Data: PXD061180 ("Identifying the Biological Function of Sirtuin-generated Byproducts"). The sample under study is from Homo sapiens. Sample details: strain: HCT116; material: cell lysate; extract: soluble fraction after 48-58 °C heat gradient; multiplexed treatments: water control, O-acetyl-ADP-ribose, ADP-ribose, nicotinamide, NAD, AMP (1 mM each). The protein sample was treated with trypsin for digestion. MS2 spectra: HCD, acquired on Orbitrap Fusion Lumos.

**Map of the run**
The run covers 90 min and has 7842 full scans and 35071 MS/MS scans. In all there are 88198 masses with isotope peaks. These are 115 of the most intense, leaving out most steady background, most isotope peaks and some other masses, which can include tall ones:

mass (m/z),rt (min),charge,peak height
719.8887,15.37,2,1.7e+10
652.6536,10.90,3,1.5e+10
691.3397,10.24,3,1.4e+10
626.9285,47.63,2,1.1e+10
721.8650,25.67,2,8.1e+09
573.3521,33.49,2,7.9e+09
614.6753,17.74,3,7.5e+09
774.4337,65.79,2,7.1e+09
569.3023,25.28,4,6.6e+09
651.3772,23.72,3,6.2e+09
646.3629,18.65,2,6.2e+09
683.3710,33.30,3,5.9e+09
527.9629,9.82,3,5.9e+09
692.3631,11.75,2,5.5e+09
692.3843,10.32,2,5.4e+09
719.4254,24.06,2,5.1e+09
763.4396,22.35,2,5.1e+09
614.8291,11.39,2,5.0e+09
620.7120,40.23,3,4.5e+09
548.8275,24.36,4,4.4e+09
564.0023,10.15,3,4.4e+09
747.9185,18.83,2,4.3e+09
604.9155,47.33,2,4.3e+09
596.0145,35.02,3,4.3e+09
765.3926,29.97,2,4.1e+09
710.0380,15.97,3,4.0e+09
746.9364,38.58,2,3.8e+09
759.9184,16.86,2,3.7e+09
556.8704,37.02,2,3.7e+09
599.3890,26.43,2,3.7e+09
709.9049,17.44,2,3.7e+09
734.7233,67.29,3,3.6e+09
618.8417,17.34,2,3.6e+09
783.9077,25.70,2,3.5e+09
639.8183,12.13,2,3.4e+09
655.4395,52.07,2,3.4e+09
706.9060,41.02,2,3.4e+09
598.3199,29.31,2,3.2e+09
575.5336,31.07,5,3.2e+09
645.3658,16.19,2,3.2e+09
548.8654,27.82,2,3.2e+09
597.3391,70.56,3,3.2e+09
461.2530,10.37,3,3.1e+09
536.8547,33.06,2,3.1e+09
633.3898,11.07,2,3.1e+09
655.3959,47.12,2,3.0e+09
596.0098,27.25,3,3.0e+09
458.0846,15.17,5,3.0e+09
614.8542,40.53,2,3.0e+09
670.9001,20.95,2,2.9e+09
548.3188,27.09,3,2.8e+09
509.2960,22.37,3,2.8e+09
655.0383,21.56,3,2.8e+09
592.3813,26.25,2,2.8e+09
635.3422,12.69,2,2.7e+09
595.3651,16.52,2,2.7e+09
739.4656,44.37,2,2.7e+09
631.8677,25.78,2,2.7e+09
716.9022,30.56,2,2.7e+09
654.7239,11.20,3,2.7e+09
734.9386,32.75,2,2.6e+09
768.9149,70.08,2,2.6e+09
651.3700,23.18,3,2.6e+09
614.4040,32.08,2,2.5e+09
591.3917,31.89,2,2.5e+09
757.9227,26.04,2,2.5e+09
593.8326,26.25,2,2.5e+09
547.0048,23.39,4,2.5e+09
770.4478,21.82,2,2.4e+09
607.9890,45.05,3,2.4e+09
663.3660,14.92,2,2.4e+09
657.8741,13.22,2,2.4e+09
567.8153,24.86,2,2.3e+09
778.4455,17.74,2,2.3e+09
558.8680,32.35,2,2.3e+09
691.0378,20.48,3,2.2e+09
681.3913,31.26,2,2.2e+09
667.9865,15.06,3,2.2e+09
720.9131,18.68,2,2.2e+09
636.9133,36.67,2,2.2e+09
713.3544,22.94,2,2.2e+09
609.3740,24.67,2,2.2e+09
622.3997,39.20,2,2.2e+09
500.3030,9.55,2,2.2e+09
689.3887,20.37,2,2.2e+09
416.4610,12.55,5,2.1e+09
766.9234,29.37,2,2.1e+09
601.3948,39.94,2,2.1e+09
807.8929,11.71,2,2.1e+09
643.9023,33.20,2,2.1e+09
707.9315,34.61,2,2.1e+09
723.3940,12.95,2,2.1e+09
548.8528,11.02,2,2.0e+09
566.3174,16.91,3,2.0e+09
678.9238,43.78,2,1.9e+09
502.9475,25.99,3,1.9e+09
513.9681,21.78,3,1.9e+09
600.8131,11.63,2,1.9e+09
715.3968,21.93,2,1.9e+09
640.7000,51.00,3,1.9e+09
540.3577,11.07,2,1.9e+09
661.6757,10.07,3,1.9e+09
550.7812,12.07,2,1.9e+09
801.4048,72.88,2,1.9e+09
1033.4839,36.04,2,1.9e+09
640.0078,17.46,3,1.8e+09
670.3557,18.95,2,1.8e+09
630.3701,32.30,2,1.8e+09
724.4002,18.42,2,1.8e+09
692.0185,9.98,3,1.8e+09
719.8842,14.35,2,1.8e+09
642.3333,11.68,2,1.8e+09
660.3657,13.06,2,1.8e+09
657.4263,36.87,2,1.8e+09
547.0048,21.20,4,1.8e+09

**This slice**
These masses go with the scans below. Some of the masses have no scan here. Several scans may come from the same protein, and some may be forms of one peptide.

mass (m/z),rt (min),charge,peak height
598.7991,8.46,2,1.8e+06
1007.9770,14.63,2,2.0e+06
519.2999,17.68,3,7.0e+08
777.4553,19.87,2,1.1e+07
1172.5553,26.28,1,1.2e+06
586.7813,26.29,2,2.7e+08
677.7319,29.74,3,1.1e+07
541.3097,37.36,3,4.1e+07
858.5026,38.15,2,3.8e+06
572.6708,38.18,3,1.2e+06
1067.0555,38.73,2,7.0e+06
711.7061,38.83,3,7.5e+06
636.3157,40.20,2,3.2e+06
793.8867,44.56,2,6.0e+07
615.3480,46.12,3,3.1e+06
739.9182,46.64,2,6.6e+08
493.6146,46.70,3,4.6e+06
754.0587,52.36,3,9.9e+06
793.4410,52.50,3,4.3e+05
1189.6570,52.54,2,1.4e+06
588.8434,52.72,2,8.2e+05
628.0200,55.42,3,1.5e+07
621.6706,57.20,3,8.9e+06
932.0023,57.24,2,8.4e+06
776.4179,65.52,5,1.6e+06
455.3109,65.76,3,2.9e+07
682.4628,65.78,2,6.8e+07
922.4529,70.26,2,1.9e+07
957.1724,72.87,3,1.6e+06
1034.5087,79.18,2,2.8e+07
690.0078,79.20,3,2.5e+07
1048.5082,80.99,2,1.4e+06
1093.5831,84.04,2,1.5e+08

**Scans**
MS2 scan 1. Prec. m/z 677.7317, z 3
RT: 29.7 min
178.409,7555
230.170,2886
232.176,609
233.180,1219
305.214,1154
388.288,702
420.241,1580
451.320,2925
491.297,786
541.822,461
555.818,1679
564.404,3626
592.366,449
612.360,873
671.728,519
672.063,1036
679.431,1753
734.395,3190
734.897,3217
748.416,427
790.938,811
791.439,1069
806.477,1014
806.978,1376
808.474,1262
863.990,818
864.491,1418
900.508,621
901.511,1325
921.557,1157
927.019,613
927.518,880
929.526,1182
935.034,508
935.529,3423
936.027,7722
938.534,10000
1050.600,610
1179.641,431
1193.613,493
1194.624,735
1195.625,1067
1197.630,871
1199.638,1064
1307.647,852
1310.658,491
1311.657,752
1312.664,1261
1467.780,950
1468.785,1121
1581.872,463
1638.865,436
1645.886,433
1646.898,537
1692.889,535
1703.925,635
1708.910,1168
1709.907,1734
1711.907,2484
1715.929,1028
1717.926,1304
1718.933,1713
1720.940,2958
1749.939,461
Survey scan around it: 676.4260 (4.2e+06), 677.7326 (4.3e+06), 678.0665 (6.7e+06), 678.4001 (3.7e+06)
Peak annotations:
ion	m/z
y1 +K[TMTpro]	451.320
y2 +L	564.404
y3 +D	679.431
y4 +E	808.474
y5 +L	921.557
y6 +E	1050.600
y7 +E	1179.641
y8^2+ +K[TMTpro]	806.477
b1 +[TMTpro]-D	420.241
b3^2+ +K[TMTpro]E	491.297
b4^2+ +E	555.818
b5^2+ +L	612.360
b7 +ED	1467.780
b7^2+	734.395
b8^2+ +L	790.938
y4-17	791.439
precursor-18^3+	671.728
cleaved tag	305.214
precursor-18^3+ isotope	672.063
b7^2+ isotope	734.897
y8^2+ isotope	806.978
b7 isotope	1468.785
Suggested sequence: [TMTpro]-DK[TMTpro]EELEDLK[TMTpro]
Estimated probability: 0.99
Alternatives: n/a

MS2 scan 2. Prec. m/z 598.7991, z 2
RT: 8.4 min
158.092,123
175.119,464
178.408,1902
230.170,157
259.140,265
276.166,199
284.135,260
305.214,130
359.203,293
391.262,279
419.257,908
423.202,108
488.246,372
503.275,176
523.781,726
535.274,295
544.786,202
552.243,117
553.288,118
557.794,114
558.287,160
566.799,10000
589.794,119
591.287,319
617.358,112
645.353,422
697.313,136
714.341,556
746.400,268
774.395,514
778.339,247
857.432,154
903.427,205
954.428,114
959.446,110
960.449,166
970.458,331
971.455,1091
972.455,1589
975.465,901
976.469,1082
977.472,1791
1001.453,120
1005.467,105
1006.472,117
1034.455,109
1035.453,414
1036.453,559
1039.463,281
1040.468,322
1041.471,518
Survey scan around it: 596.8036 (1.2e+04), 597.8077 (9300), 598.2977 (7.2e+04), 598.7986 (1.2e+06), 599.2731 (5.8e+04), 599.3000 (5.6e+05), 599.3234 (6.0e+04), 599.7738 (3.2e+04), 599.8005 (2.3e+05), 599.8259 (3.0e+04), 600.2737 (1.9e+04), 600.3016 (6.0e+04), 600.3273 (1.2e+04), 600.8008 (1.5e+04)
Peak annotations:
ion	m/z
y1 +R	175.119
y2 +T	276.166
y3 +M[Oxidation]	423.202
y4 +E	552.243
y6 +PE	778.339
b1 +[TMTpro]-N	419.257
b3 +PE	645.353
b4 +E	774.395
y1-17	158.092
y2-17	259.140
y3-64	359.203
y4-64	488.246
y6-64	714.341
b5-64	857.432
b5-18	903.427
a1	391.262
a3	617.358
a4	746.400
precursor-64^2+	566.799
precursor-18^2+	589.794
cleaved tag	305.214
Suggested sequence: [TMTpro]-NPEEM[Oxidation]TR
Estimated probability: 0.90
Alternatives: n/a

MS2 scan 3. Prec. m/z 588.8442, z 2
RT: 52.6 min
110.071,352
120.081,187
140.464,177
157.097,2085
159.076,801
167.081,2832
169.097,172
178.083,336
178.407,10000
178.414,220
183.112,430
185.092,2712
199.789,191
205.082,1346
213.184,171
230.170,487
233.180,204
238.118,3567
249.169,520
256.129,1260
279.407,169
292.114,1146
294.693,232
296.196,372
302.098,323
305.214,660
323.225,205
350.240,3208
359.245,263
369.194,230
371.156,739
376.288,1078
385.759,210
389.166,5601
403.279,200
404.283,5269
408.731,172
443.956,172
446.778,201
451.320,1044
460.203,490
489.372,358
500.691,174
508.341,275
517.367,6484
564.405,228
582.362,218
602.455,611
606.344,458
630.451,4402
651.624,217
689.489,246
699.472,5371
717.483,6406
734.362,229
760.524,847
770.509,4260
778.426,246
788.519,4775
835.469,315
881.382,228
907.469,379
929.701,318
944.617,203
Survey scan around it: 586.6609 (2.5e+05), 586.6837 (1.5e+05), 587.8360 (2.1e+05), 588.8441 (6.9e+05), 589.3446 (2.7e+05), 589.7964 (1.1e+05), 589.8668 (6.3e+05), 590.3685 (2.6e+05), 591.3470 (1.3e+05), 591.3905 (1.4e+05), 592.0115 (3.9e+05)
Peak annotations:
ion	m/z
y2 +AD	205.082
y3 +S	292.114
y4 +P	389.166
y5 +A	460.203
b1 +[TMTpro]-V	404.283
b2 +I	517.367
b3 +I	630.451
b4 +S	717.483
b5 +A	788.519
y4-18	371.156
b4-18	699.472
b5-18	770.509
a1	376.288
a2	489.372
a3	602.455
a4	689.489
a5	760.524
int(PS-28)	157.097
int(SA)	159.076
int(PS-18)	167.081
int(AP)	169.097
int(PS)	185.092
int(SAP-18)	238.118
int(SAP)	256.129
cleaved tag	305.214
Suggested sequence: [TMTpro]-VIISAPSAD
Estimated probability: 0.99
Alternatives: n/a

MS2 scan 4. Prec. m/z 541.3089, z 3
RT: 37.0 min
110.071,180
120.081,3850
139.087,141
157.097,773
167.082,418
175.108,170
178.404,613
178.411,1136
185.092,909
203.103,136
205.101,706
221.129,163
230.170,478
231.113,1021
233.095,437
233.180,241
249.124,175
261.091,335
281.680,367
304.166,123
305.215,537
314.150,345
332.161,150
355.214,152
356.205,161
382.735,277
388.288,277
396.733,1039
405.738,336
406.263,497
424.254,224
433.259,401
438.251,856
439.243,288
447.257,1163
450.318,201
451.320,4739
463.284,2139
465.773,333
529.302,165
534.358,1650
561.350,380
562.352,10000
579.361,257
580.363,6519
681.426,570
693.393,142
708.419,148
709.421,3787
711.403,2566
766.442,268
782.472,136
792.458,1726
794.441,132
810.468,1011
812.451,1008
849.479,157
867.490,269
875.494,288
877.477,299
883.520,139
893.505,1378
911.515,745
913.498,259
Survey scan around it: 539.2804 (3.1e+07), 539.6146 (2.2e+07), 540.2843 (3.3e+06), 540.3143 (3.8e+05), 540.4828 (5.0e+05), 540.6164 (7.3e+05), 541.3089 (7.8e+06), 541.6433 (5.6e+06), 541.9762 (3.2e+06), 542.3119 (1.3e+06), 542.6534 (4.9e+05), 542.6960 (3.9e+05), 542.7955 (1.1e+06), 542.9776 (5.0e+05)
Peak annotations:
ion	m/z
y1 +K[TMTpro]	451.320
y2 +E	580.363
y3 +M	711.403
y3^2+	356.205
y4 +T	812.451
y5 +T	913.498
b1 +[TMTpro]-T	406.263
b2 +G	463.284
b3 +V	562.352
b4 +F	709.421
b5 +T	810.468
b6 +T	911.515
y2-18^2+	281.680
y3-18	693.393
y4-18	794.441
b5-18	792.458
b6-18	893.505
a3	534.358
a4	681.426
a5	782.472
a6	883.520
int(GV)	157.097
int(TT-28)	175.108
int(TT-18)	185.092
int(TT)	203.103
int(TM-28)	205.101
int(FT-28)	221.129
int(FT-18)	231.113
int(TM)	233.095
int(FT)	249.124
int(ME)	261.091
int(GVF)	304.166
immonium F	120.081
cleaved tag	305.215
Suggested sequence: [TMTpro]-TGVFTTMEK[TMTpro]
Estimated probability: 0.99
Alternatives: n/a

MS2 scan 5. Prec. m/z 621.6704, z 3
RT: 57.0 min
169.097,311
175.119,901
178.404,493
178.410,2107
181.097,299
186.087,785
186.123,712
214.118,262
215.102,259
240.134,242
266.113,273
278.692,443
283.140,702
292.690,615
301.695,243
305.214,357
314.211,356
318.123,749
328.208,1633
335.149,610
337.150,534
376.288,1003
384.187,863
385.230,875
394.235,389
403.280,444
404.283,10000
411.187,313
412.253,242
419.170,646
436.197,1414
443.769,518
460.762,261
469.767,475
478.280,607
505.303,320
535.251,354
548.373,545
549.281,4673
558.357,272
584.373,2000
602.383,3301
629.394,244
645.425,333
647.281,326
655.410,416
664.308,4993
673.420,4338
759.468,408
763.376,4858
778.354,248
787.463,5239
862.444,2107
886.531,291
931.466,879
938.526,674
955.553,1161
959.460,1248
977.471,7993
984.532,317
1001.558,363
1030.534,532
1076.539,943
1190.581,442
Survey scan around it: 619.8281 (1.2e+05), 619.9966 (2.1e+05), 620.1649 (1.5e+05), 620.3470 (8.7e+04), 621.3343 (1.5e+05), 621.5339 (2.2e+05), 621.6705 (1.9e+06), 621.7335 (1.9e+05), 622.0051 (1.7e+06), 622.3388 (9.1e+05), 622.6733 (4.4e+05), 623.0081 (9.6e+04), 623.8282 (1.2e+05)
Peak annotations:
ion	m/z
y1 +R	175.119
y2 +C[Carbamidomethyl]	335.149
y3 +T	436.197
y4 +L	549.281
y5 +D	664.308
y6 +V	763.376
y7 +V	862.444
y8 +S[Formyl]	977.471
y9 +V	1076.539
y10 +N	1190.581
b1 +[TMTpro]-V	404.283
b3 +PT	602.383
b4 +A	673.420
b5 +N	787.463
b6 +V	886.531
b7 +S[Formyl]	1001.558
y2-17	318.123
y3-17	419.170
y5-17	647.281
y8-18	959.460
b3-18	584.373
b4-18	655.410
b7-17	984.532
a1	376.288
a4	645.425
a5	759.468
int(AN)	186.087
int(NV-28)	186.123
int(NV)	214.118
int(VS[Formyl])	215.102
int(PTAN)	384.187
cleaved tag	305.214
Suggested sequence: [TMTpro]-VPTANVS[Formyl]VVDLTC[Carbamidomethyl]R
Estimated probability: 0.90
Alternatives: n/a

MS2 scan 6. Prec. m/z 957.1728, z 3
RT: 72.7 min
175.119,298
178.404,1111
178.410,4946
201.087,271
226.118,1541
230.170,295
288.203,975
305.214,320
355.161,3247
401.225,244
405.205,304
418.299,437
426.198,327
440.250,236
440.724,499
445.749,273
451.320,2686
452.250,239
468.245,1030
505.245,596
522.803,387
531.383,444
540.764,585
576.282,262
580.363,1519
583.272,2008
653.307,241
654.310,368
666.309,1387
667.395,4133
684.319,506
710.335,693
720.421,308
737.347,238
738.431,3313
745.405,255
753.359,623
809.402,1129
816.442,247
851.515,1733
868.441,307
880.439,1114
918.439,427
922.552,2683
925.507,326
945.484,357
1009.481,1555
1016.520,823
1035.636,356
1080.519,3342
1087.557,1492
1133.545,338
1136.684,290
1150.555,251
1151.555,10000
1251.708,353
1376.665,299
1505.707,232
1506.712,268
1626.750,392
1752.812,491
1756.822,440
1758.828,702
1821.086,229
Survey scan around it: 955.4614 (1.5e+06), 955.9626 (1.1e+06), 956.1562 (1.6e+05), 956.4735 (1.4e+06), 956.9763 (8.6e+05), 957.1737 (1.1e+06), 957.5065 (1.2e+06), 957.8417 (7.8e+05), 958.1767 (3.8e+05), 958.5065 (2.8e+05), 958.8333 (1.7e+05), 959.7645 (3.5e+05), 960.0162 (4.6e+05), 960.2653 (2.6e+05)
Peak annotations:
ion	m/z
y1 +K[TMTpro]	451.320
y2 +E	580.363
y3 +S	667.395
y4 +A	738.431
y5 +L	851.515
y6 +A	922.552
y7 +I	1035.636
y8 +T	1136.684
y9 +D	1251.708
b1 +[TMTpro]-M[Oxidation]	452.250
b3 +EE	710.335
b4 +V	809.402
b5 +A	880.439
b6 +E	1009.481
b7 +A	1080.519
b8 +A	1151.555
b10 +PQ	1376.665
b11 +E	1505.707
y4-18	720.421
b4-64	745.405
b5-64	816.442
b6-64	945.484
b7-64	1016.520
b8-64	1087.557
b8-18	1133.545
int(AE)	201.087
int(PQ)	226.118
int(PQE)	355.161
int(APQE)	426.198
int(PQEL)	468.245
int(PQELD)	583.272
int(PQELDT)	684.319
cleaved tag	305.214
b11 isotope	1506.712
Suggested sequence: [TMTpro]-M[Oxidation]EEVAEAAPQELDTIALASEK[TMTpro]
Estimated probability: 0.99
Alternatives: n/a

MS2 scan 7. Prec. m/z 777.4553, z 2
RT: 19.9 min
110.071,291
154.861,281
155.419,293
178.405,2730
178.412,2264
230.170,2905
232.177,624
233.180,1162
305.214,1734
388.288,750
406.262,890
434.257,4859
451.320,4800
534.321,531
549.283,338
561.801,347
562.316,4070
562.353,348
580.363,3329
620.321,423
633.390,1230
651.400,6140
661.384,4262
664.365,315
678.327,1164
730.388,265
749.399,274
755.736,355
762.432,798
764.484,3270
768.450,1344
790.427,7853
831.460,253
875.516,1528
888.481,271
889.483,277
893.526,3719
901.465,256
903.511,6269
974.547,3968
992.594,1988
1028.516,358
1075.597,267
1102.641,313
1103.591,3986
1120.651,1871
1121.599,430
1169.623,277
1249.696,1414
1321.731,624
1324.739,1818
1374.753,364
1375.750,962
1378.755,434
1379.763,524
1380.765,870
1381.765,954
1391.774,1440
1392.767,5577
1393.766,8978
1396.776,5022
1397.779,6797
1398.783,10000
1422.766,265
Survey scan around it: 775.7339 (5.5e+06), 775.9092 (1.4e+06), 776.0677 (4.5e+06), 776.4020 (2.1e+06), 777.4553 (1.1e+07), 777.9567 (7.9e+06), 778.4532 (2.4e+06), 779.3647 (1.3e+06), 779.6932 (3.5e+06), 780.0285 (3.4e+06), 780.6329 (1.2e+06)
Peak annotations:
ion	m/z
y1 +K[TMTpro]	451.320
y2 +E	580.363
y3 +A	651.400
y4 +I	764.484
y5 +E	893.526
y6 +V	992.594
y7 +Q	1120.651
b1 +[TMTpro]-E	434.257
b2 +Q	562.316
b3 +V	661.384
b4 +E	790.427
b5 +I	903.511
b6 +A	974.547
b7 +E	1103.591
y2-18	562.353
y5-18	875.516
y7-18	1102.641
a1	406.262
a2	534.321
a3	633.390
a4	762.432
a7	1075.597
precursor-18^2+	768.450
cleaved tag	305.214
Suggested sequence: [TMTpro]-EQVEIAEK[TMTpro]
Estimated probability: 0.99
Alternatives: n/a

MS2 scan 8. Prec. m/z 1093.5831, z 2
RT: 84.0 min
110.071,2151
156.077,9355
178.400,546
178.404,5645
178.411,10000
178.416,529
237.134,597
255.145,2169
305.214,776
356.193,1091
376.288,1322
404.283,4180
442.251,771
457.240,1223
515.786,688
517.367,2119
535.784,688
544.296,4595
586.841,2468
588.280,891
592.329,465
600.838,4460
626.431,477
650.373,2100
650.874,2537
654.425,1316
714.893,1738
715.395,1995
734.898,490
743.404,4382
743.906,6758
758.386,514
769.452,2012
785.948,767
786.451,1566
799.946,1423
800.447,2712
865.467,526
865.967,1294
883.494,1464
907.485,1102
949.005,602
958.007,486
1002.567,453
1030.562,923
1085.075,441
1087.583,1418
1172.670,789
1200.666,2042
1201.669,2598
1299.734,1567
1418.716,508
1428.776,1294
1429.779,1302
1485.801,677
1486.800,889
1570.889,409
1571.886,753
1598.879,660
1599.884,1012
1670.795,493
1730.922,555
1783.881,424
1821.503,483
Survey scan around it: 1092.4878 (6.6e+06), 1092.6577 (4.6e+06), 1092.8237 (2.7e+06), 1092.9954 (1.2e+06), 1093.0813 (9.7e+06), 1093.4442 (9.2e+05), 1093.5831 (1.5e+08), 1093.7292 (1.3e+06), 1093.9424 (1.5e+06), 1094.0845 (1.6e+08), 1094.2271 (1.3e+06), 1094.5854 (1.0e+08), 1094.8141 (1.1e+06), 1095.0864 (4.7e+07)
Peak annotations:
ion	m/z
y1 +H	156.077
y2 +V	255.145
y3 +T	356.193
y4 +T	457.240
y5 +M	588.280
y7 +GL	758.386
b1 +[TMTpro]-V	404.283
b2 +I	517.367
b3 +H	654.425
b4 +D	769.452
b5 +N	883.494
b6 +F	1030.562
b7 +G	1087.583
b8 +I	1200.666
b8^2+	600.838
b9 +V	1299.734
b9^2+	650.373
b10 +E	1428.776
b10^2+	714.893
b11 +G	1485.801
b11^2+	743.404
b12 +L	1598.879
b12^2+	799.946
b13^2+ +M	865.467
y2-18	237.134
b8-17^2+	592.329
b14-17^2+	907.485
b15-17^2+	958.007
a1	376.288
a3	626.431
a6	1002.567
a8	1172.670
a12	1570.889
precursor-17^2+	1085.075
immonium H	110.071
cleaved tag	305.214
b9^2+ isotope	650.874
b10^2+ isotope	715.395
b11^2+ isotope	743.906
b12^2+ isotope	800.447
b8 isotope	1201.669
b10 isotope	1429.779
b11 isotope	1486.800
a12 isotope	1571.886
b12 isotope	1599.884
Suggested sequence: [TMTpro]-VIHDNFGIVEGLMTTVH
Estimated probability: 0.99
Alternatives: n/a

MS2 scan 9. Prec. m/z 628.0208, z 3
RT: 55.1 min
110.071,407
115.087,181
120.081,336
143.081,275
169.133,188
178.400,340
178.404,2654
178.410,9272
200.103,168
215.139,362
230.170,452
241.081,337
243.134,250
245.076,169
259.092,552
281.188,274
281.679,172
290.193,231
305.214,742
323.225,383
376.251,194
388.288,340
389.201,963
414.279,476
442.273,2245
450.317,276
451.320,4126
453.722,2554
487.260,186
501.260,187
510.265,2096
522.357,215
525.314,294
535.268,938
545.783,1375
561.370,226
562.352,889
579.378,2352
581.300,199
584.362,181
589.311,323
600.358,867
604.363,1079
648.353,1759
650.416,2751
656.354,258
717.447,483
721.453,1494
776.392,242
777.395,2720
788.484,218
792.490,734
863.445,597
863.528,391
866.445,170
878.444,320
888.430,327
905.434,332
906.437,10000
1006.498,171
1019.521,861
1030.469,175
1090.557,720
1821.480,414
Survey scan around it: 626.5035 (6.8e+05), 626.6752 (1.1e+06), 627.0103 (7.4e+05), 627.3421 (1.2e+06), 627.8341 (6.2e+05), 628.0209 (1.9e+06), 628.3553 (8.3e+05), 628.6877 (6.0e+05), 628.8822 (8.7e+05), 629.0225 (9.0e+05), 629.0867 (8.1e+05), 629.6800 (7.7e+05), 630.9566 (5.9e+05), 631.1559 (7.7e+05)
Peak annotations:
ion	m/z
y1 +K[TMTpro]	451.320
y2 +Q	579.378
y2^2+	290.193
y3 +A	650.416
y4 +A	721.453
y5 +A	792.490
y6 +A	863.528
b2 +[TMTpro]-DD	535.268
b3 +L	648.353
b4 +E	777.395
b5 +E	906.437
b6 +L	1019.521
b7 +A	1090.557
y2-18	561.370
y2-17	562.352
y2-17^2+	281.679
b5-18	888.430
a5	878.444
int(AA-28)	115.087
int(AA)	143.081
int(AQ)	200.103
int(LE-28)	215.139
int(EE-18)	241.081
int(LE)	243.134
int(EE)	259.092
cleaved tag	305.214
Suggested sequence: [TMTpro]-DDLEELAAAAQK[TMTpro]
Estimated probability: 0.99
Alternatives: n/a

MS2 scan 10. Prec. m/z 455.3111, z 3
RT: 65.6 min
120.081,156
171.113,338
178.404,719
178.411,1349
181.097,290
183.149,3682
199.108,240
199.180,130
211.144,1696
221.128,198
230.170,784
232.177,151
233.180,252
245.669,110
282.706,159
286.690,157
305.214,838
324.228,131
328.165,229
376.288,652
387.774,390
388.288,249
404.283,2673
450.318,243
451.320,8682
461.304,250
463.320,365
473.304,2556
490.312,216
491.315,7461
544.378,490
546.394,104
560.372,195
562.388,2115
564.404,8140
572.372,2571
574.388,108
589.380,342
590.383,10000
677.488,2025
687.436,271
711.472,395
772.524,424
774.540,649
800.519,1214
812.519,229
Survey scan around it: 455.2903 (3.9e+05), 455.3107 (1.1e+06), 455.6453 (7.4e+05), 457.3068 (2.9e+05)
Peak annotations:
ion	m/z
y1 +K[TMTpro]	451.320
y2 +L	564.404
y2^2+	282.706
y3 +L	677.488
y4 +P	774.540
y4^2+	387.774
b1 +[TMTpro]-V	404.283
b2 +S	491.315
b3 +V	590.383
b4 +P	687.436
b5 +L	800.519
y2-18	546.394
b2-18	473.304
b3-18	572.372
a1	376.288
a2	463.320
a3	562.388
a5	772.524
int(PL-28)	183.149
int(PL)	211.144
int(PLL)	324.228
cleaved tag	305.214
Suggested sequence: [TMTpro]-VSVPLLK[TMTpro]
Estimated probability: 0.99
Alternatives: n/a

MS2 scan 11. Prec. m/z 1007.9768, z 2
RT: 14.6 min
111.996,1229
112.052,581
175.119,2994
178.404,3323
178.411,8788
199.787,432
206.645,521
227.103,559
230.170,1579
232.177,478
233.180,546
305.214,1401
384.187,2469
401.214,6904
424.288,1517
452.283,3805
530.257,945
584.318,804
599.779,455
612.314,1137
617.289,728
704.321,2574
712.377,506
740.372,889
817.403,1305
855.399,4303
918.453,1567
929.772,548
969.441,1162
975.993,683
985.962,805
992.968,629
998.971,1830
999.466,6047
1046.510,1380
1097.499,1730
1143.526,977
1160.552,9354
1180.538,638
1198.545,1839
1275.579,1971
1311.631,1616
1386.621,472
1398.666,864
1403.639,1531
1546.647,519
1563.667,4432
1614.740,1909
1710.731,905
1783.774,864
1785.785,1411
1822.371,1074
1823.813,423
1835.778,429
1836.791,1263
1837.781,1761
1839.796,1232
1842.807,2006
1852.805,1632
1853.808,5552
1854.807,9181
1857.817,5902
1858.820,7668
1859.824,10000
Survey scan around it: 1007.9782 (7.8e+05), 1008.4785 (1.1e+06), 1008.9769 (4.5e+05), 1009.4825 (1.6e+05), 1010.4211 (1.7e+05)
Peak annotations:
ion	m/z
y1 +R	175.119
y3 +PE	401.214
y4 +E	530.257
y5 +S	617.289
y6 +S	704.321
y7 +I	817.403
y8 +T	918.453
y9 +Q	1046.510
y10 +N	1160.552
y11 +D	1275.579
y12 +Q	1403.639
y13 +C[Carbamidomethyl]	1563.667
b1 +[TMTpro]-F	452.283
b2 +C[Carbamidomethyl]	612.314
b3 +Q	740.372
b4 +D	855.399
b5 +N	969.441
b6 +Q	1097.499
b7 +T	1198.545
b8 +I	1311.631
b9 +S	1398.666
b11 +SE	1614.740
y3-17	384.187
y10-17	1143.526
y12-17	1386.621
y13-17	1546.647
b7-18	1180.538
b13-17	1823.813
a1	424.288
a2	584.318
a3	712.377
precursor-18^2+	998.971
precursor-17^2+	999.466
int(EP)	227.103
cleaved tag	305.214
Suggested sequence: [TMTpro]-FC[Carbamidomethyl]QDNQTISSEPER
Estimated probability: 0.99
Alternatives: n/a

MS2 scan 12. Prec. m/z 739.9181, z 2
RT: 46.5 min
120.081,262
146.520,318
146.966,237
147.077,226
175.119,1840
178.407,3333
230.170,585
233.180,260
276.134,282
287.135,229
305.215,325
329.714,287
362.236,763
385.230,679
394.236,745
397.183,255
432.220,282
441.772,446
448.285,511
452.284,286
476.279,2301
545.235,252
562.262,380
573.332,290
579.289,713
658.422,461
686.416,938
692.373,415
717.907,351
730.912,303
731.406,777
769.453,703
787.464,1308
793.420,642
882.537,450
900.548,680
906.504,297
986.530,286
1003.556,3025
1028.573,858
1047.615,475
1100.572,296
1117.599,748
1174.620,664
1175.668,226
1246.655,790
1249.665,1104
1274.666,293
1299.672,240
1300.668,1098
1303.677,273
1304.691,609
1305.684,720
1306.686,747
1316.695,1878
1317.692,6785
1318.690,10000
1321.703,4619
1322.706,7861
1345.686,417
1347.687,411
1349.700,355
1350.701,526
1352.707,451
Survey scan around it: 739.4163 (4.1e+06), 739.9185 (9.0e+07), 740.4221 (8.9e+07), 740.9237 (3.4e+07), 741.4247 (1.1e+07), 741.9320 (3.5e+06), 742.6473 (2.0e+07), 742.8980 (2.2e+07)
Peak annotations:
ion	m/z
y1 +R	175.119
y3 +QE	432.220
y4 +F	579.289
y5 +I	692.373
y6 +T	793.420
y7 +I	906.504
y8 +P	1003.556
y9 +N	1117.599
b1 +[TMTpro]-G	362.236
b2 +N	476.279
b3 +P	573.332
b4 +I	686.416
b5 +T	787.464
b6 +I	900.548
b7 +F	1047.615
b8 +Q	1175.668
y2-17	287.135
y4-17	562.262
y8-17	986.530
y9-17	1100.572
b5-18	769.453
b6-18	882.537
a2	448.285
a4	658.422
precursor-18^2+	730.912
precursor-17^2+	731.406
immonium F	120.081
cleaved tag	305.215
Suggested sequence: [TMTpro]-GNPITIFQER
Estimated probability: 0.99
Alternatives: n/a

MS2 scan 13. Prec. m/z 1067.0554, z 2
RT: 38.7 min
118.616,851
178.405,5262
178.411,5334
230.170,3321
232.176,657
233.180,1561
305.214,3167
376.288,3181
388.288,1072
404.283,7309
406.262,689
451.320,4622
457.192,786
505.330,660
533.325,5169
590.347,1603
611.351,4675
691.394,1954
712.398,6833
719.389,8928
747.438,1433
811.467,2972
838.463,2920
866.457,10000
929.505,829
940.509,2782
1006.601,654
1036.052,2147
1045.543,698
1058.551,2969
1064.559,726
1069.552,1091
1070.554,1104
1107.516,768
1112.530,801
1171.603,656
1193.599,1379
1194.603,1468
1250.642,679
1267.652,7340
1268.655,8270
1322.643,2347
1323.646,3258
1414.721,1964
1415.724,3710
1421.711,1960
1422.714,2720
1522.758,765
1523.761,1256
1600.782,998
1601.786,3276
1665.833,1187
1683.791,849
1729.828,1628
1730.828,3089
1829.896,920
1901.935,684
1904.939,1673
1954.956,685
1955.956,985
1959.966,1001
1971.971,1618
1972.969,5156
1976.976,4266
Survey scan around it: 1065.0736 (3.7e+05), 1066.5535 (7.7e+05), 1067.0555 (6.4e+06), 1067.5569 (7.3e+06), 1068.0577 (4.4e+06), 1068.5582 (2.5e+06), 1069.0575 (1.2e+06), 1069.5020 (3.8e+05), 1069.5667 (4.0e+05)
Peak annotations:
ion	m/z
y1 +K[TMTpro]	451.320
y2 +C[Carbamidomethyl]	611.351
y3 +T	712.398
y4 +V	811.467
y5 +E	940.509
y6 +E	1069.552
y8 +PT	1267.652
y9 +F	1414.721
y11 +GE	1600.782
y12 +E	1729.828
b1 +[TMTpro]-V	404.283
b2 +E	533.325
b3 +G	590.347
b4 +E	719.389
b5 +F	866.457
b7 +PT	1064.559
b8 +E	1193.599
b9 +E	1322.643
b10 +V	1421.711
b11 +T	1522.758
a1	376.288
a2	505.330
a4	691.394
a5	838.463
precursor-17^2+	1058.551
int(PTEE)	457.192
cleaved tag	305.214
y6 isotope	1070.554
b8 isotope	1194.603
y8 isotope	1268.655
b9 isotope	1323.646
b10 isotope	1422.714
b11 isotope	1523.761
y12 isotope	1730.828
Suggested sequence: [TMTpro]-VEGEFPTEEVTC[Carbamidomethyl]K[TMTpro]
Estimated probability: 0.99
Alternatives: n/a

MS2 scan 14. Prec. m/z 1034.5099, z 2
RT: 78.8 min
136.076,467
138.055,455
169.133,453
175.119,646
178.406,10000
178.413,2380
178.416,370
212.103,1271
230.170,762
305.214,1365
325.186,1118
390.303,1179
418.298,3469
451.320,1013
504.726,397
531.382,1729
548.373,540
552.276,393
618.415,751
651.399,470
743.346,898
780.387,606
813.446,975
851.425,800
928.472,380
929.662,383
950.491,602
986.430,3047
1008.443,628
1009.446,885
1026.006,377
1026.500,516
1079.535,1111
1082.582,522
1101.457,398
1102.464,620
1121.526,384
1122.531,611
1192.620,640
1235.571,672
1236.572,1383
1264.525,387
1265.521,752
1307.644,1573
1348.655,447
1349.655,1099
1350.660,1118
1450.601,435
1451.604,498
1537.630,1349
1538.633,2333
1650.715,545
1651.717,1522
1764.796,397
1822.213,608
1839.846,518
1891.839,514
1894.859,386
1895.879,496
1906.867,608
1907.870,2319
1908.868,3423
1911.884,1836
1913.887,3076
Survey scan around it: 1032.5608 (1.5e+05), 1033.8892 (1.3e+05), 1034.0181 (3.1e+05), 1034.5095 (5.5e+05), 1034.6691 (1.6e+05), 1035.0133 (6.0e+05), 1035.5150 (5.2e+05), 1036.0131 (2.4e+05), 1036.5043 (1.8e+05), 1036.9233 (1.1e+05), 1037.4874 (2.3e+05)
Peak annotations:
ion	m/z
y1 +R	175.119
y6	743.346
y8 +NE	986.430
y9 +D	1101.457
y10 +Y	1264.525
y11 +W	1450.601
y12 +S	1537.630
y13 +I	1650.715
b1 +[TMTpro]-L	418.298
b2 +I	531.382
b3 +S	618.415
b6 +WYD	1082.582
a1	390.303
immonium Y	136.076
cleaved tag	305.214
y11 isotope	1451.604
y12 isotope	1538.633
Suggested sequence: [TMTpro]-LISWYDNEFGYSNR
Estimated probability: 0.99
Alternatives: n/a

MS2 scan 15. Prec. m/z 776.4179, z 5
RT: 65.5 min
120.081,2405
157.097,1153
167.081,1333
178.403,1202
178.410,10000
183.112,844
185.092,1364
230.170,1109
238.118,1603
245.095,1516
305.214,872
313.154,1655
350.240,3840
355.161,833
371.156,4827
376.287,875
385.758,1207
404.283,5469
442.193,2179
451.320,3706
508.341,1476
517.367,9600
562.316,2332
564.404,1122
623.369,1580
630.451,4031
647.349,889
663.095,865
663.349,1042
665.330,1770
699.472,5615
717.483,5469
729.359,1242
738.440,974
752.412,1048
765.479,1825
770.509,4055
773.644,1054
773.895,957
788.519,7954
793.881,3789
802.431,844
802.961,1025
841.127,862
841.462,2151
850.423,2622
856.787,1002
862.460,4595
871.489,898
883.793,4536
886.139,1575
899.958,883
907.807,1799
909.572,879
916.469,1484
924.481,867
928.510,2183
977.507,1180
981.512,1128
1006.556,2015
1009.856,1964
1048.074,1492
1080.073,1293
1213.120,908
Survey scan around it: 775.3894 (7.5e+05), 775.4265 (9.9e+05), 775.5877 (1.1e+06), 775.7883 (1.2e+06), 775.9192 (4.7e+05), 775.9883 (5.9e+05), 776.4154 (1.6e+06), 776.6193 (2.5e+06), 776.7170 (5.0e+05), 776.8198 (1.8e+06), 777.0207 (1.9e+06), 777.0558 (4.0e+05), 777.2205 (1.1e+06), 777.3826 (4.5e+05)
Relative to scan 3, the neutral mass is about 2701.38 Da heavier. The peaks in common include scan 3's b1, b2, b3, b4 and b5.
Peak annotations:
ion	m/z
y1 +K[TMTpro]	451.320
y2 +L	564.404
y4 +NS	765.479
y7^2+ +K[TMTpro]YD	738.440
y8^2+ +E	802.961
y9^2+ +H	871.489
y10^2+ +N	928.510
y12^2+ +GV	1006.556
y13^2+ +M[Oxidation]	1080.073
y15^3+ +FV	802.431
y17^3+ +PM[Oxidation]	883.793
b1 +[TMTpro]-V	404.283
b2 +I	517.367
b3 +I	630.451
b4 +S	717.483
b5 +A	788.519
y13-64^2+	1048.074
b4-18	699.472
b5-18	770.509
a1	376.287
int(GV)	157.097
int(PS-18)	167.081
int(PS)	185.092
int(PM[Oxidation])	245.095
int(ADAP)	355.161
int(PSAD)	371.156
int(PSADA)	442.193
immonium F	120.081
cleaved tag	305.214
Suggested sequence: [TMTpro]-VIISAPSADAPM[Oxidation]FVM[Oxidation]GVNHEK[TMTpro]YDNSLK[TMTpro]
Estimated probability: 0.99
Alternatives: n/a

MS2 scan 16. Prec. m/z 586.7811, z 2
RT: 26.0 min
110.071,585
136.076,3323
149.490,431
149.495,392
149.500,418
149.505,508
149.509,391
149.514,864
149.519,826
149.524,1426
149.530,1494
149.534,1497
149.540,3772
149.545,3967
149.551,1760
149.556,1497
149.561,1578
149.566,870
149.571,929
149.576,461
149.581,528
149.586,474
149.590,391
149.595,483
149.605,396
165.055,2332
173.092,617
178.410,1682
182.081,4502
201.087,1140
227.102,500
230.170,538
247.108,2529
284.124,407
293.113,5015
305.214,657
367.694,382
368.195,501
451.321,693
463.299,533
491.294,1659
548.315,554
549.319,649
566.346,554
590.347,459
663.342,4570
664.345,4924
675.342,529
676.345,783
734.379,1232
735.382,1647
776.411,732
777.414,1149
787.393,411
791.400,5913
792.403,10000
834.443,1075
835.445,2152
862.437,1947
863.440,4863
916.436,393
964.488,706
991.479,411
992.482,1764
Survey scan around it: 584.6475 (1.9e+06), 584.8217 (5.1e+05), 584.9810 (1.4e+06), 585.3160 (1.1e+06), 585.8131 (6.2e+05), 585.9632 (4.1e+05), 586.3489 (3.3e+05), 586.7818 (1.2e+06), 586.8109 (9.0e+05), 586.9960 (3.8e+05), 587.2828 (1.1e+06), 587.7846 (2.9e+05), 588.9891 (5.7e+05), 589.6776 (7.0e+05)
Peak annotations:
ion	m/z
y1 +Y	182.081
b1 +[TMTpro]-W	491.294
b2 +G	548.315
b3 +D	663.342
b4 +A	734.379
b5 +G	791.400
b6 +A	862.437
b7 +E	991.479
y2-18	293.113
a1	463.299
a6	834.443
immonium Y	136.076
cleaved tag	305.214
Suggested sequence: [TMTpro]-WGDAGAEY
Estimated probability: 0.99
Alternatives: n/a

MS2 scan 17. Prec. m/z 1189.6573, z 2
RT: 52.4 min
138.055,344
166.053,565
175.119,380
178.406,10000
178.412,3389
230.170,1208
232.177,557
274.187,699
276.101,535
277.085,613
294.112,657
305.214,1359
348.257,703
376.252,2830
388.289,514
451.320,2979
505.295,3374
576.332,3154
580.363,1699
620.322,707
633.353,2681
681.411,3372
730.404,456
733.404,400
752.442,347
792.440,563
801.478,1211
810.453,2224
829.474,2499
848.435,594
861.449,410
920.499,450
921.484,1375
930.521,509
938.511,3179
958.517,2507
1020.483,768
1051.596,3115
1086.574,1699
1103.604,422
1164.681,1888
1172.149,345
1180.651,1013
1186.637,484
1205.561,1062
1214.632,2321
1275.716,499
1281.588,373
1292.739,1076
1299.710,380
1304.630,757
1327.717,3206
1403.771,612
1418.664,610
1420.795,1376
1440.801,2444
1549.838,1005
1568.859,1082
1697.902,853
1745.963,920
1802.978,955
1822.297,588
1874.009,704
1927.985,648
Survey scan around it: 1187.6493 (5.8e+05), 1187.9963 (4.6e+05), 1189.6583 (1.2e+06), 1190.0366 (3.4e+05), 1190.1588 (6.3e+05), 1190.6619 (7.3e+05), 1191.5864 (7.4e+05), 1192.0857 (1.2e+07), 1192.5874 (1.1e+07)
Peak annotations:
ion	m/z
y1 +K[TMTpro]	451.320
y2 +E	580.363
y3 +T	681.411
y4 +E	810.453
y5 +Q	938.511
y6 +L	1051.596
y7 +L	1164.681
y8 +Q	1292.739
y9 +Q	1420.795
y10 +E	1549.838
y12 +PV	1745.963
y13 +G	1802.978
y14 +A	1874.009
b1 +[TMTpro]-A	376.252
b2 +E	505.295
b3 +A	576.332
b4 +G	633.353
b5 +P	730.404
b6 +V	829.474
b7 +E	958.517
b8 +Q	1086.574
b9 +Q	1214.632
b10 +L	1327.717
b11 +L	1440.801
b12 +Q	1568.859
b13 +E	1697.902
b15 +TE	1927.985
y4-18	792.440
y5-18	920.499
y5-17	921.484
y8-17	1275.716
y9-17	1403.771
a1	348.257
a6	801.478
a7	930.521
a9	1186.637
precursor-18^2+	1180.651
cleaved tag	305.214
Suggested sequence: [TMTpro]-AEAGPVEQQLLQETEK[TMTpro]
Estimated probability: 0.99
Alternatives: n/a

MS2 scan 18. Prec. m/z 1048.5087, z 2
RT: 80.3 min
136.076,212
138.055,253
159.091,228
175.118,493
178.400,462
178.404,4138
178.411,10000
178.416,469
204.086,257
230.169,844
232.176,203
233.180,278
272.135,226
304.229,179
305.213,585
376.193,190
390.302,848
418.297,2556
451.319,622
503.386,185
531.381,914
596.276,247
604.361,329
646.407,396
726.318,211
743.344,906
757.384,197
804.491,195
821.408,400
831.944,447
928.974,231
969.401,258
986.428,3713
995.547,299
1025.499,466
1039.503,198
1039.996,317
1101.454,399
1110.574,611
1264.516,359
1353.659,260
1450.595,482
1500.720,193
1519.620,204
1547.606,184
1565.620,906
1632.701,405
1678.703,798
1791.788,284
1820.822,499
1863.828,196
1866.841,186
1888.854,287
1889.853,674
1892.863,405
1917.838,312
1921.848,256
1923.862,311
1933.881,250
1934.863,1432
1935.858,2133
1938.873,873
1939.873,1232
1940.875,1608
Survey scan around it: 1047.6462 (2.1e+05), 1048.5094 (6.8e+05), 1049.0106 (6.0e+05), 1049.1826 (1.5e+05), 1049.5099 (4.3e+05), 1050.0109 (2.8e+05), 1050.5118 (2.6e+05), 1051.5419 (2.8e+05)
Against scan 14, this peptide measures about 28.00 Da heavier. Recurring here: scan 14's b1, b2, y1, y6, y8, y9, y10 and y11. Shifted by that mass: that scan's b3 to 646.407, b6 to 1110.574, y12 to 1565.620, y13 to 1678.703.
Peak annotations:
ion	m/z
y1 +R	175.118
y3 +SN	376.193
y5 +GY	596.276
y6 +F	743.344
y8 +NE	986.428
y9 +D	1101.454
y10 +Y	1264.516
y11 +W	1450.595
y12 +S[Formyl]	1565.620
y13 +I	1678.703
b1 +[TMTpro]-L	418.297
b2 +I	531.381
b3 +S[Formyl]	646.407
b5 +WY	995.547
b6 +D	1110.574
b8 +NE	1353.659
b9 +F	1500.720
y2-17	272.135
y6-17	726.318
y8-17	969.401
y12-18	1547.606
a1	390.302
a2	503.386
precursor-18^2+	1039.503
precursor-17^2+	1039.996
immonium Y	136.076
immonium W	159.091
cleaved tag	305.213
Suggested sequence: [TMTpro]-LIS[Formyl]WYDNEFGYSNR
Estimated probability: 0.90
Alternatives: n/a

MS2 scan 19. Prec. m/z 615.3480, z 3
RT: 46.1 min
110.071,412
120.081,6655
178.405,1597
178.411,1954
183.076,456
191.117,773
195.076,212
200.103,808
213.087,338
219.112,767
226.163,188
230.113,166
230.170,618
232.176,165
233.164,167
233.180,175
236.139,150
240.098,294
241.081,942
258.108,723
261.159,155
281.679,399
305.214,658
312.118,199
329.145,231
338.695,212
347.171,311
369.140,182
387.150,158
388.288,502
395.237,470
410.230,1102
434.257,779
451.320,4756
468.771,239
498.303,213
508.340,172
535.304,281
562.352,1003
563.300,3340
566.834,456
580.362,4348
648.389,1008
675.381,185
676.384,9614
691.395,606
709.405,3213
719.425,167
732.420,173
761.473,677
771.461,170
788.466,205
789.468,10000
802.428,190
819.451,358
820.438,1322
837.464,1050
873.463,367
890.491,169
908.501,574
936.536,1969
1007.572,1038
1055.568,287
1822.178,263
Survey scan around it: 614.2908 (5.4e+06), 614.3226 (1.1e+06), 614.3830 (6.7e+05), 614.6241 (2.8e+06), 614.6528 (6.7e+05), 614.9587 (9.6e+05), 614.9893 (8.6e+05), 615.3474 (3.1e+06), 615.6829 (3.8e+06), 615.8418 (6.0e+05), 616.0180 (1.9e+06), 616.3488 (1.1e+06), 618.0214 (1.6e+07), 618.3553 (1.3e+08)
Peak annotations:
ion	m/z
y1 +K[TMTpro]	451.320
y1^2+	226.163
y2 +E	580.362
y3 +E	709.405
y4 +Q	837.464
y5 +A	908.501
y6 +F	1055.568
b1 +[TMTpro]-E	434.257
b2 +E	563.300
b3 +L	676.384
b4 +I	789.468
b5 +F	936.536
b6 +A	1007.572
y2-18	562.352
y2-18^2+	281.679
y3-18	691.395
y4-18	819.451
y4-17	820.438
y4-18^2+	410.230
y5-18	890.491
b4-18	771.461
a2	535.304
a3	648.389
a4	761.473
int(FA-28)	191.117
int(AQ)	200.103
int(FA)	219.112
int(QE-28)	230.113
int(IF-28)	233.164
int(QE-18)	240.098
int(QE)	258.108
int(IF)	261.159
int(AQE)	329.145
int(FAQ)	347.171
int(QEE-18)	369.140
int(QEE)	387.150
immonium F	120.081
cleaved tag	305.214
Suggested sequence: [TMTpro]-EELIFAQEEK[TMTpro]
Estimated probability: 0.99
Alternatives: n/a

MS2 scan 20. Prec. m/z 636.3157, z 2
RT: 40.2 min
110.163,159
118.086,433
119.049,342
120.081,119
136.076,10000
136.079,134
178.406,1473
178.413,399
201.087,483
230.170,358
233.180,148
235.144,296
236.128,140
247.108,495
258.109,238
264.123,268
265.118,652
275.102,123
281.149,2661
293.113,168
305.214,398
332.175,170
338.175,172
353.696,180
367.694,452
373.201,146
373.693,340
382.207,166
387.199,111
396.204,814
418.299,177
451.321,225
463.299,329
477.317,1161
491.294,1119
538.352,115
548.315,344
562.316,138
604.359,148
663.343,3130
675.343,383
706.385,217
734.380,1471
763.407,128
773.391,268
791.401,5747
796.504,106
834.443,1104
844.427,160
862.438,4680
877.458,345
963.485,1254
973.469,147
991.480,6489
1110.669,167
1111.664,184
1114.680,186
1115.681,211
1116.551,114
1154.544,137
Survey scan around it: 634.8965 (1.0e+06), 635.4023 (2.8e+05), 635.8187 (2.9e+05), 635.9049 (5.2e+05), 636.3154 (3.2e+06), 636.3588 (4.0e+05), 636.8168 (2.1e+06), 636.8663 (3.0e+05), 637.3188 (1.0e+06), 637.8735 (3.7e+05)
Against scan 16, this peptide measures about 99.07 Da heavier. Shared peaks include scan 16's b1, b2, b3, b4, b5, b6 and b7. Shifted by that mass: scan 16's y1 to 281.149 (y2 here).
Peak annotations:
ion	m/z
y1 +V	118.086
y2 +Y	281.149
b1 +[TMTpro]-W	491.294
b2 +G	548.315
b3 +D	663.343
b4 +A	734.380
b5 +G	791.401
b6 +A	862.438
b7 +E	991.480
b8 +Y	1154.544
b5-18	773.391
b6-18	844.427
b7-18	973.469
a1	463.299
a4	706.385
a5	763.407
a6	834.443
a7	963.485
int(AE)	201.087
int(GAE)	258.109
int(EY-28)	265.118
int(EY-18)	275.102
int(EY)	293.113
immonium Y	136.076
cleaved tag	305.214
Suggested sequence: [TMTpro]-WGDAGAEYV
Estimated probability: 0.99
Alternatives: n/a

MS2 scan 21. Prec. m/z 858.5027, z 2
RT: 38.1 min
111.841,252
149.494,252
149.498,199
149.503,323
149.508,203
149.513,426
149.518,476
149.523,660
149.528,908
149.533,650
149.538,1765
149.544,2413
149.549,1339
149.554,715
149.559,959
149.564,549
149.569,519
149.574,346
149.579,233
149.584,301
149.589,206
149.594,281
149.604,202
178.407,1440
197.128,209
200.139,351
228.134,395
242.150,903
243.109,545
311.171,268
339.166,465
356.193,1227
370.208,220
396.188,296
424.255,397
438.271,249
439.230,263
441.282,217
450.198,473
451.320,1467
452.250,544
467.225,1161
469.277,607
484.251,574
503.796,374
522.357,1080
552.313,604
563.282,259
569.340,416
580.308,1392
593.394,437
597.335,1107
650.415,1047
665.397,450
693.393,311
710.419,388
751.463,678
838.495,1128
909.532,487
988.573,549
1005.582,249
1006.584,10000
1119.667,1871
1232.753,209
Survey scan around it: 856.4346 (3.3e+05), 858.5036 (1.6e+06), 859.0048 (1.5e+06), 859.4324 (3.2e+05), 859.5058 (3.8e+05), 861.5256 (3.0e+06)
Peak annotations:
ion	m/z
y1 +K[TMTpro]	451.320
y2 +A	522.357
y3 +A	593.394
y4 +G	650.415
y5 +T	751.463
y6 +S	838.495
y7 +A	909.532
y8 +P	1006.584
y8^2+	503.796
y9 +I	1119.667
y10 +I	1232.753
b3 +GAL	242.150
b4 +Q	370.208
b5 +N	484.251
b6 +I	597.335
b7 +I	710.419
y8-18	988.573
b5-17	467.225
b6-17	580.308
b7-17	693.393
a6	569.340
int(NI-28)	200.139
int(NI)	228.134
int(QN)	243.109
int(LQN)	356.193
int(NIIP)	438.271
int(LQNI)	469.277
Suggested sequence: GALQNIIPASTGAAK[TMTpro]
Estimated probability: 0.99
Alternatives: n/a

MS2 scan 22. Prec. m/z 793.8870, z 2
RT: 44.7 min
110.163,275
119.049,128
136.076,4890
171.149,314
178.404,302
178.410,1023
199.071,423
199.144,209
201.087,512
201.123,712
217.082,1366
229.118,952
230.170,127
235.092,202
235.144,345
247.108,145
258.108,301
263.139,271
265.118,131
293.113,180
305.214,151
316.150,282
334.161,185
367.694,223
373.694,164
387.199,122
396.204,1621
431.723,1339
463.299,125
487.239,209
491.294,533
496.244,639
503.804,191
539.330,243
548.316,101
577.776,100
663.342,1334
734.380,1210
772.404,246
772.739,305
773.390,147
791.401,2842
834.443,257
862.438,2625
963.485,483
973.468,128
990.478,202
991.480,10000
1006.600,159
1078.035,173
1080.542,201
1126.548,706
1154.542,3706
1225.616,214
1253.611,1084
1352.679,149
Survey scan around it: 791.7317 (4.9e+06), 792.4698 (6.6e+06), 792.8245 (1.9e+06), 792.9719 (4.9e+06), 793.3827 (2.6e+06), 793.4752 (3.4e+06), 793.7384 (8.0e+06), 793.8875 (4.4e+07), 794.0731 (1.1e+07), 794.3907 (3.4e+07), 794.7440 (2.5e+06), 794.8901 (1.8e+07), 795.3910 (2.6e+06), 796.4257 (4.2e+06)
Relative to scan 20, the neutral mass is about 315.14 Da heavier. Shared peaks include that scan's b1, b2, b3, b4, b5, b6, b7 and b8.
Peak annotations:
ion	m/z
y2 +ES	235.092
y3 +V	334.161
b1 +[TMTpro]-W	491.294
b2 +G	548.316
b3 +D	663.342
b4 +A	734.380
b5 +G	791.401
b6 +A	862.438
b7 +E	991.480
b8 +Y	1154.542
b9 +V	1253.611
b10 +V	1352.679
y2-18	217.082
y3-18	316.150
b5-18	773.390
b7-18	973.468
a1	463.299
a6	834.443
a7	963.485
a8	1126.548
a9	1225.616
int(VV-28)	171.149
int(VV)	199.144
int(AE)	201.087
int(VE-28)	201.123
int(VE)	229.118
int(YV-28)	235.144
int(GAE)	258.108
int(YV)	263.139
int(EY-28)	265.118
int(EY)	293.113
immonium Y	136.076
cleaved tag	305.214
Suggested sequence: [TMTpro]-WGDAGAEYVVES
Estimated probability: 0.99
Alternatives: n/a

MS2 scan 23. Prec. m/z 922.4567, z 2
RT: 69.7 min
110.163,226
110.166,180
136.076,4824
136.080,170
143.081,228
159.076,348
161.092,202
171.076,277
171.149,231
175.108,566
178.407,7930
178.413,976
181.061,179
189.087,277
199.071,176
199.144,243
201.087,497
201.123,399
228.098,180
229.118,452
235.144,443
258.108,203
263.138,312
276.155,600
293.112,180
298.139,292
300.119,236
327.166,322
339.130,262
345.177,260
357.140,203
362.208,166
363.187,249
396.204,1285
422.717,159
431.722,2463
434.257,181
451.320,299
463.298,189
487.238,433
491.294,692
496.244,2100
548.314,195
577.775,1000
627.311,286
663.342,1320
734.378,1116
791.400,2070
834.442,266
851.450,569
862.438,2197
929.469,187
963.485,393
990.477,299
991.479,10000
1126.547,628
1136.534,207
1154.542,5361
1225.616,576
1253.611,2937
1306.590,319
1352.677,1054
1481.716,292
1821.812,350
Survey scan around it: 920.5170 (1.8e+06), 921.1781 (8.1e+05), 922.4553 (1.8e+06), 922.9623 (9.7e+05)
Against scan 22, this peptide measures about 257.14 Da heavier. Shared peaks include scan 22's b3, b4, b5, b6, b7, b8, b9 and b10.
Peak annotations:
ion	m/z
y2 +GV	175.108
y3 +T	276.155
y4 +S	363.187
b1 +[TMTpro]-W	491.294
b2 +G	548.314
b3 +D	663.342
b4 +A	734.378
b5 +G	791.400
b6 +A	862.438
b7 +E	991.479
b8 +Y	1154.542
b9 +V	1253.611
b10 +V	1352.677
b11 +E	1481.716
y4-18	345.177
b8-18	1136.534
a1	463.298
a6	834.442
a7	963.485
a8	1126.547
a9	1225.616
int(TG)	159.076
int(ST-28)	161.092
int(ST-18)	171.076
int(VV-28)	171.149
int(ST)	189.087
int(VV)	199.144
int(AE)	201.087
int(VE-28)	201.123
int(VE)	229.118
int(YV-28)	235.144
int(GAE)	258.108
int(YV)	263.138
int(EY)	293.112
int(YVV)	362.208
immonium Y	136.076
Suggested sequence: [TMTpro]-WGDAGAEYVVESTGV
Estimated probability: 0.99
Alternatives: n/a

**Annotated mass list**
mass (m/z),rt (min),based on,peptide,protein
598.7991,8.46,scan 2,[TMTpro]-NPEEM[Oxidation]TR,TBCD
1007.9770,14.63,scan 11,[TMTpro]-FC[Carbamidomethyl]QDNQTISSEPER,AKAP9
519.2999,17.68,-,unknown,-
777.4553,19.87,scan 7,[TMTpro]-EQVEIAEK[TMTpro],AKAP9
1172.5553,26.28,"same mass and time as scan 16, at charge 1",[TMTpro]-WGDAGAEY,GAPDH
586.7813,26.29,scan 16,[TMTpro]-WGDAGAEY,GAPDH
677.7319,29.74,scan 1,[TMTpro]-DK[TMTpro]EELEDLK[TMTpro],AKAP9
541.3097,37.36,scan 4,[TMTpro]-TGVFTTMEK[TMTpro],GAPDH
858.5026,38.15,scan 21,GALQNIIPASTGAAK[TMTpro],GAPDH
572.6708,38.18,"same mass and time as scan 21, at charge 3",GALQNIIPASTGAAK[TMTpro],GAPDH
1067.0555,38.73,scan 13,[TMTpro]-VEGEFPTEEVTC[Carbamidomethyl]K[TMTpro],RPUSD2
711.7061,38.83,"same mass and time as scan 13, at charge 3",[TMTpro]-VEGEFPTEEVTC[Carbamidomethyl]K[TMTpro],RPUSD2
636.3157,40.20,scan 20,[TMTpro]-WGDAGAEYV,GAPDH
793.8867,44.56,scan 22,[TMTpro]-WGDAGAEYVVES,GAPDH
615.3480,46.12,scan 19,[TMTpro]-EELIFAQEEK[TMTpro],AKAP9
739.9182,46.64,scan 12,[TMTpro]-GNPITIFQER,GAPDH
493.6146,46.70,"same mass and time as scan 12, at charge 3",[TMTpro]-GNPITIFQER,GAPDH
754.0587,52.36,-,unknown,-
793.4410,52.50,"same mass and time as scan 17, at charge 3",[TMTpro]-AEAGPVEQQLLQETEK[TMTpro],AKAP9
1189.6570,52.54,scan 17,[TMTpro]-AEAGPVEQQLLQETEK[TMTpro],AKAP9
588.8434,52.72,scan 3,[TMTpro]-VIISAPSAD,GAPDH
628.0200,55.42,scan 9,[TMTpro]-DDLEELAAAAQK[TMTpro],RPUSD2
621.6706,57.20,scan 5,[TMTpro]-VPTANVS[Formyl]VVDLTC[Carbamidomethyl]R,GAPDH
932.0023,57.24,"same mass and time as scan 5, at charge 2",[TMTpro]-VPTANVS[Formyl]VVDLTC[Carbamidomethyl]R,GAPDH
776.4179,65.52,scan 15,[TMTpro]-VIISAPSADAPM[Oxidation]FVM[Oxidation]GVNHEK[TMTpro]YDNSLK[TMTpro],GAPDH
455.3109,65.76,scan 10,[TMTpro]-VSVPLLK[TMTpro],TBCD
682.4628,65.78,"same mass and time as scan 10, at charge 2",[TMTpro]-VSVPLLK[TMTpro],TBCD
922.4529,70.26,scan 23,[TMTpro]-WGDAGAEYVVESTGV,GAPDH
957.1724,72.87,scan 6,[TMTpro]-M[Oxidation]EEVAEAAPQELDTIALASEK[TMTpro],RPUSD2
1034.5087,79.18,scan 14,[TMTpro]-LISWYDNEFGYSNR,GAPDH
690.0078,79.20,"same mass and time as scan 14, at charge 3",[TMTpro]-LISWYDNEFGYSNR,GAPDH
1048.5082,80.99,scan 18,[TMTpro]-LIS[Formyl]WYDNEFGYSNR,GAPDH
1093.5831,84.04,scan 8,[TMTpro]-VIHDNFGIVEGLMTTVH,GAPDH

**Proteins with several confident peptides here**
- Scans 1, 7, 11, 17 and 19: 5 peptides of A-kinase anchor protein 9 (AKAP9, Q99996). These scans cover residues 1148-1157, 1985-2000, 2570-2583, 2627-2634 and 3238-3246 of its 3907 residues.
- Scans 2 and 10: 2 peptides of Tubulin-specific chaperone D (TBCD, Q9BTW9). These scans cover residues 766-772 and 1039-1045 of its 1192 residues.
- Scans 3, 4, 5, 8, 12, 14, 15, 16, 18, 20, 21, 22 and 23: 12 peptides of Glyceraldehyde-3-phosphate dehydrogenase (GAPDH, P04406). These scans cover residues 71-80, 87-107, 119-145, 163-179, 201-215, 235-248 and 310-323 of its 335 residues.
- Scans 6, 9 and 13: 3 peptides of Pseudouridylate synthase RPUSD2 (RPUSD2, Q8IZ73). These scans cover residues 310-322 and 452-484 of its 545 residues.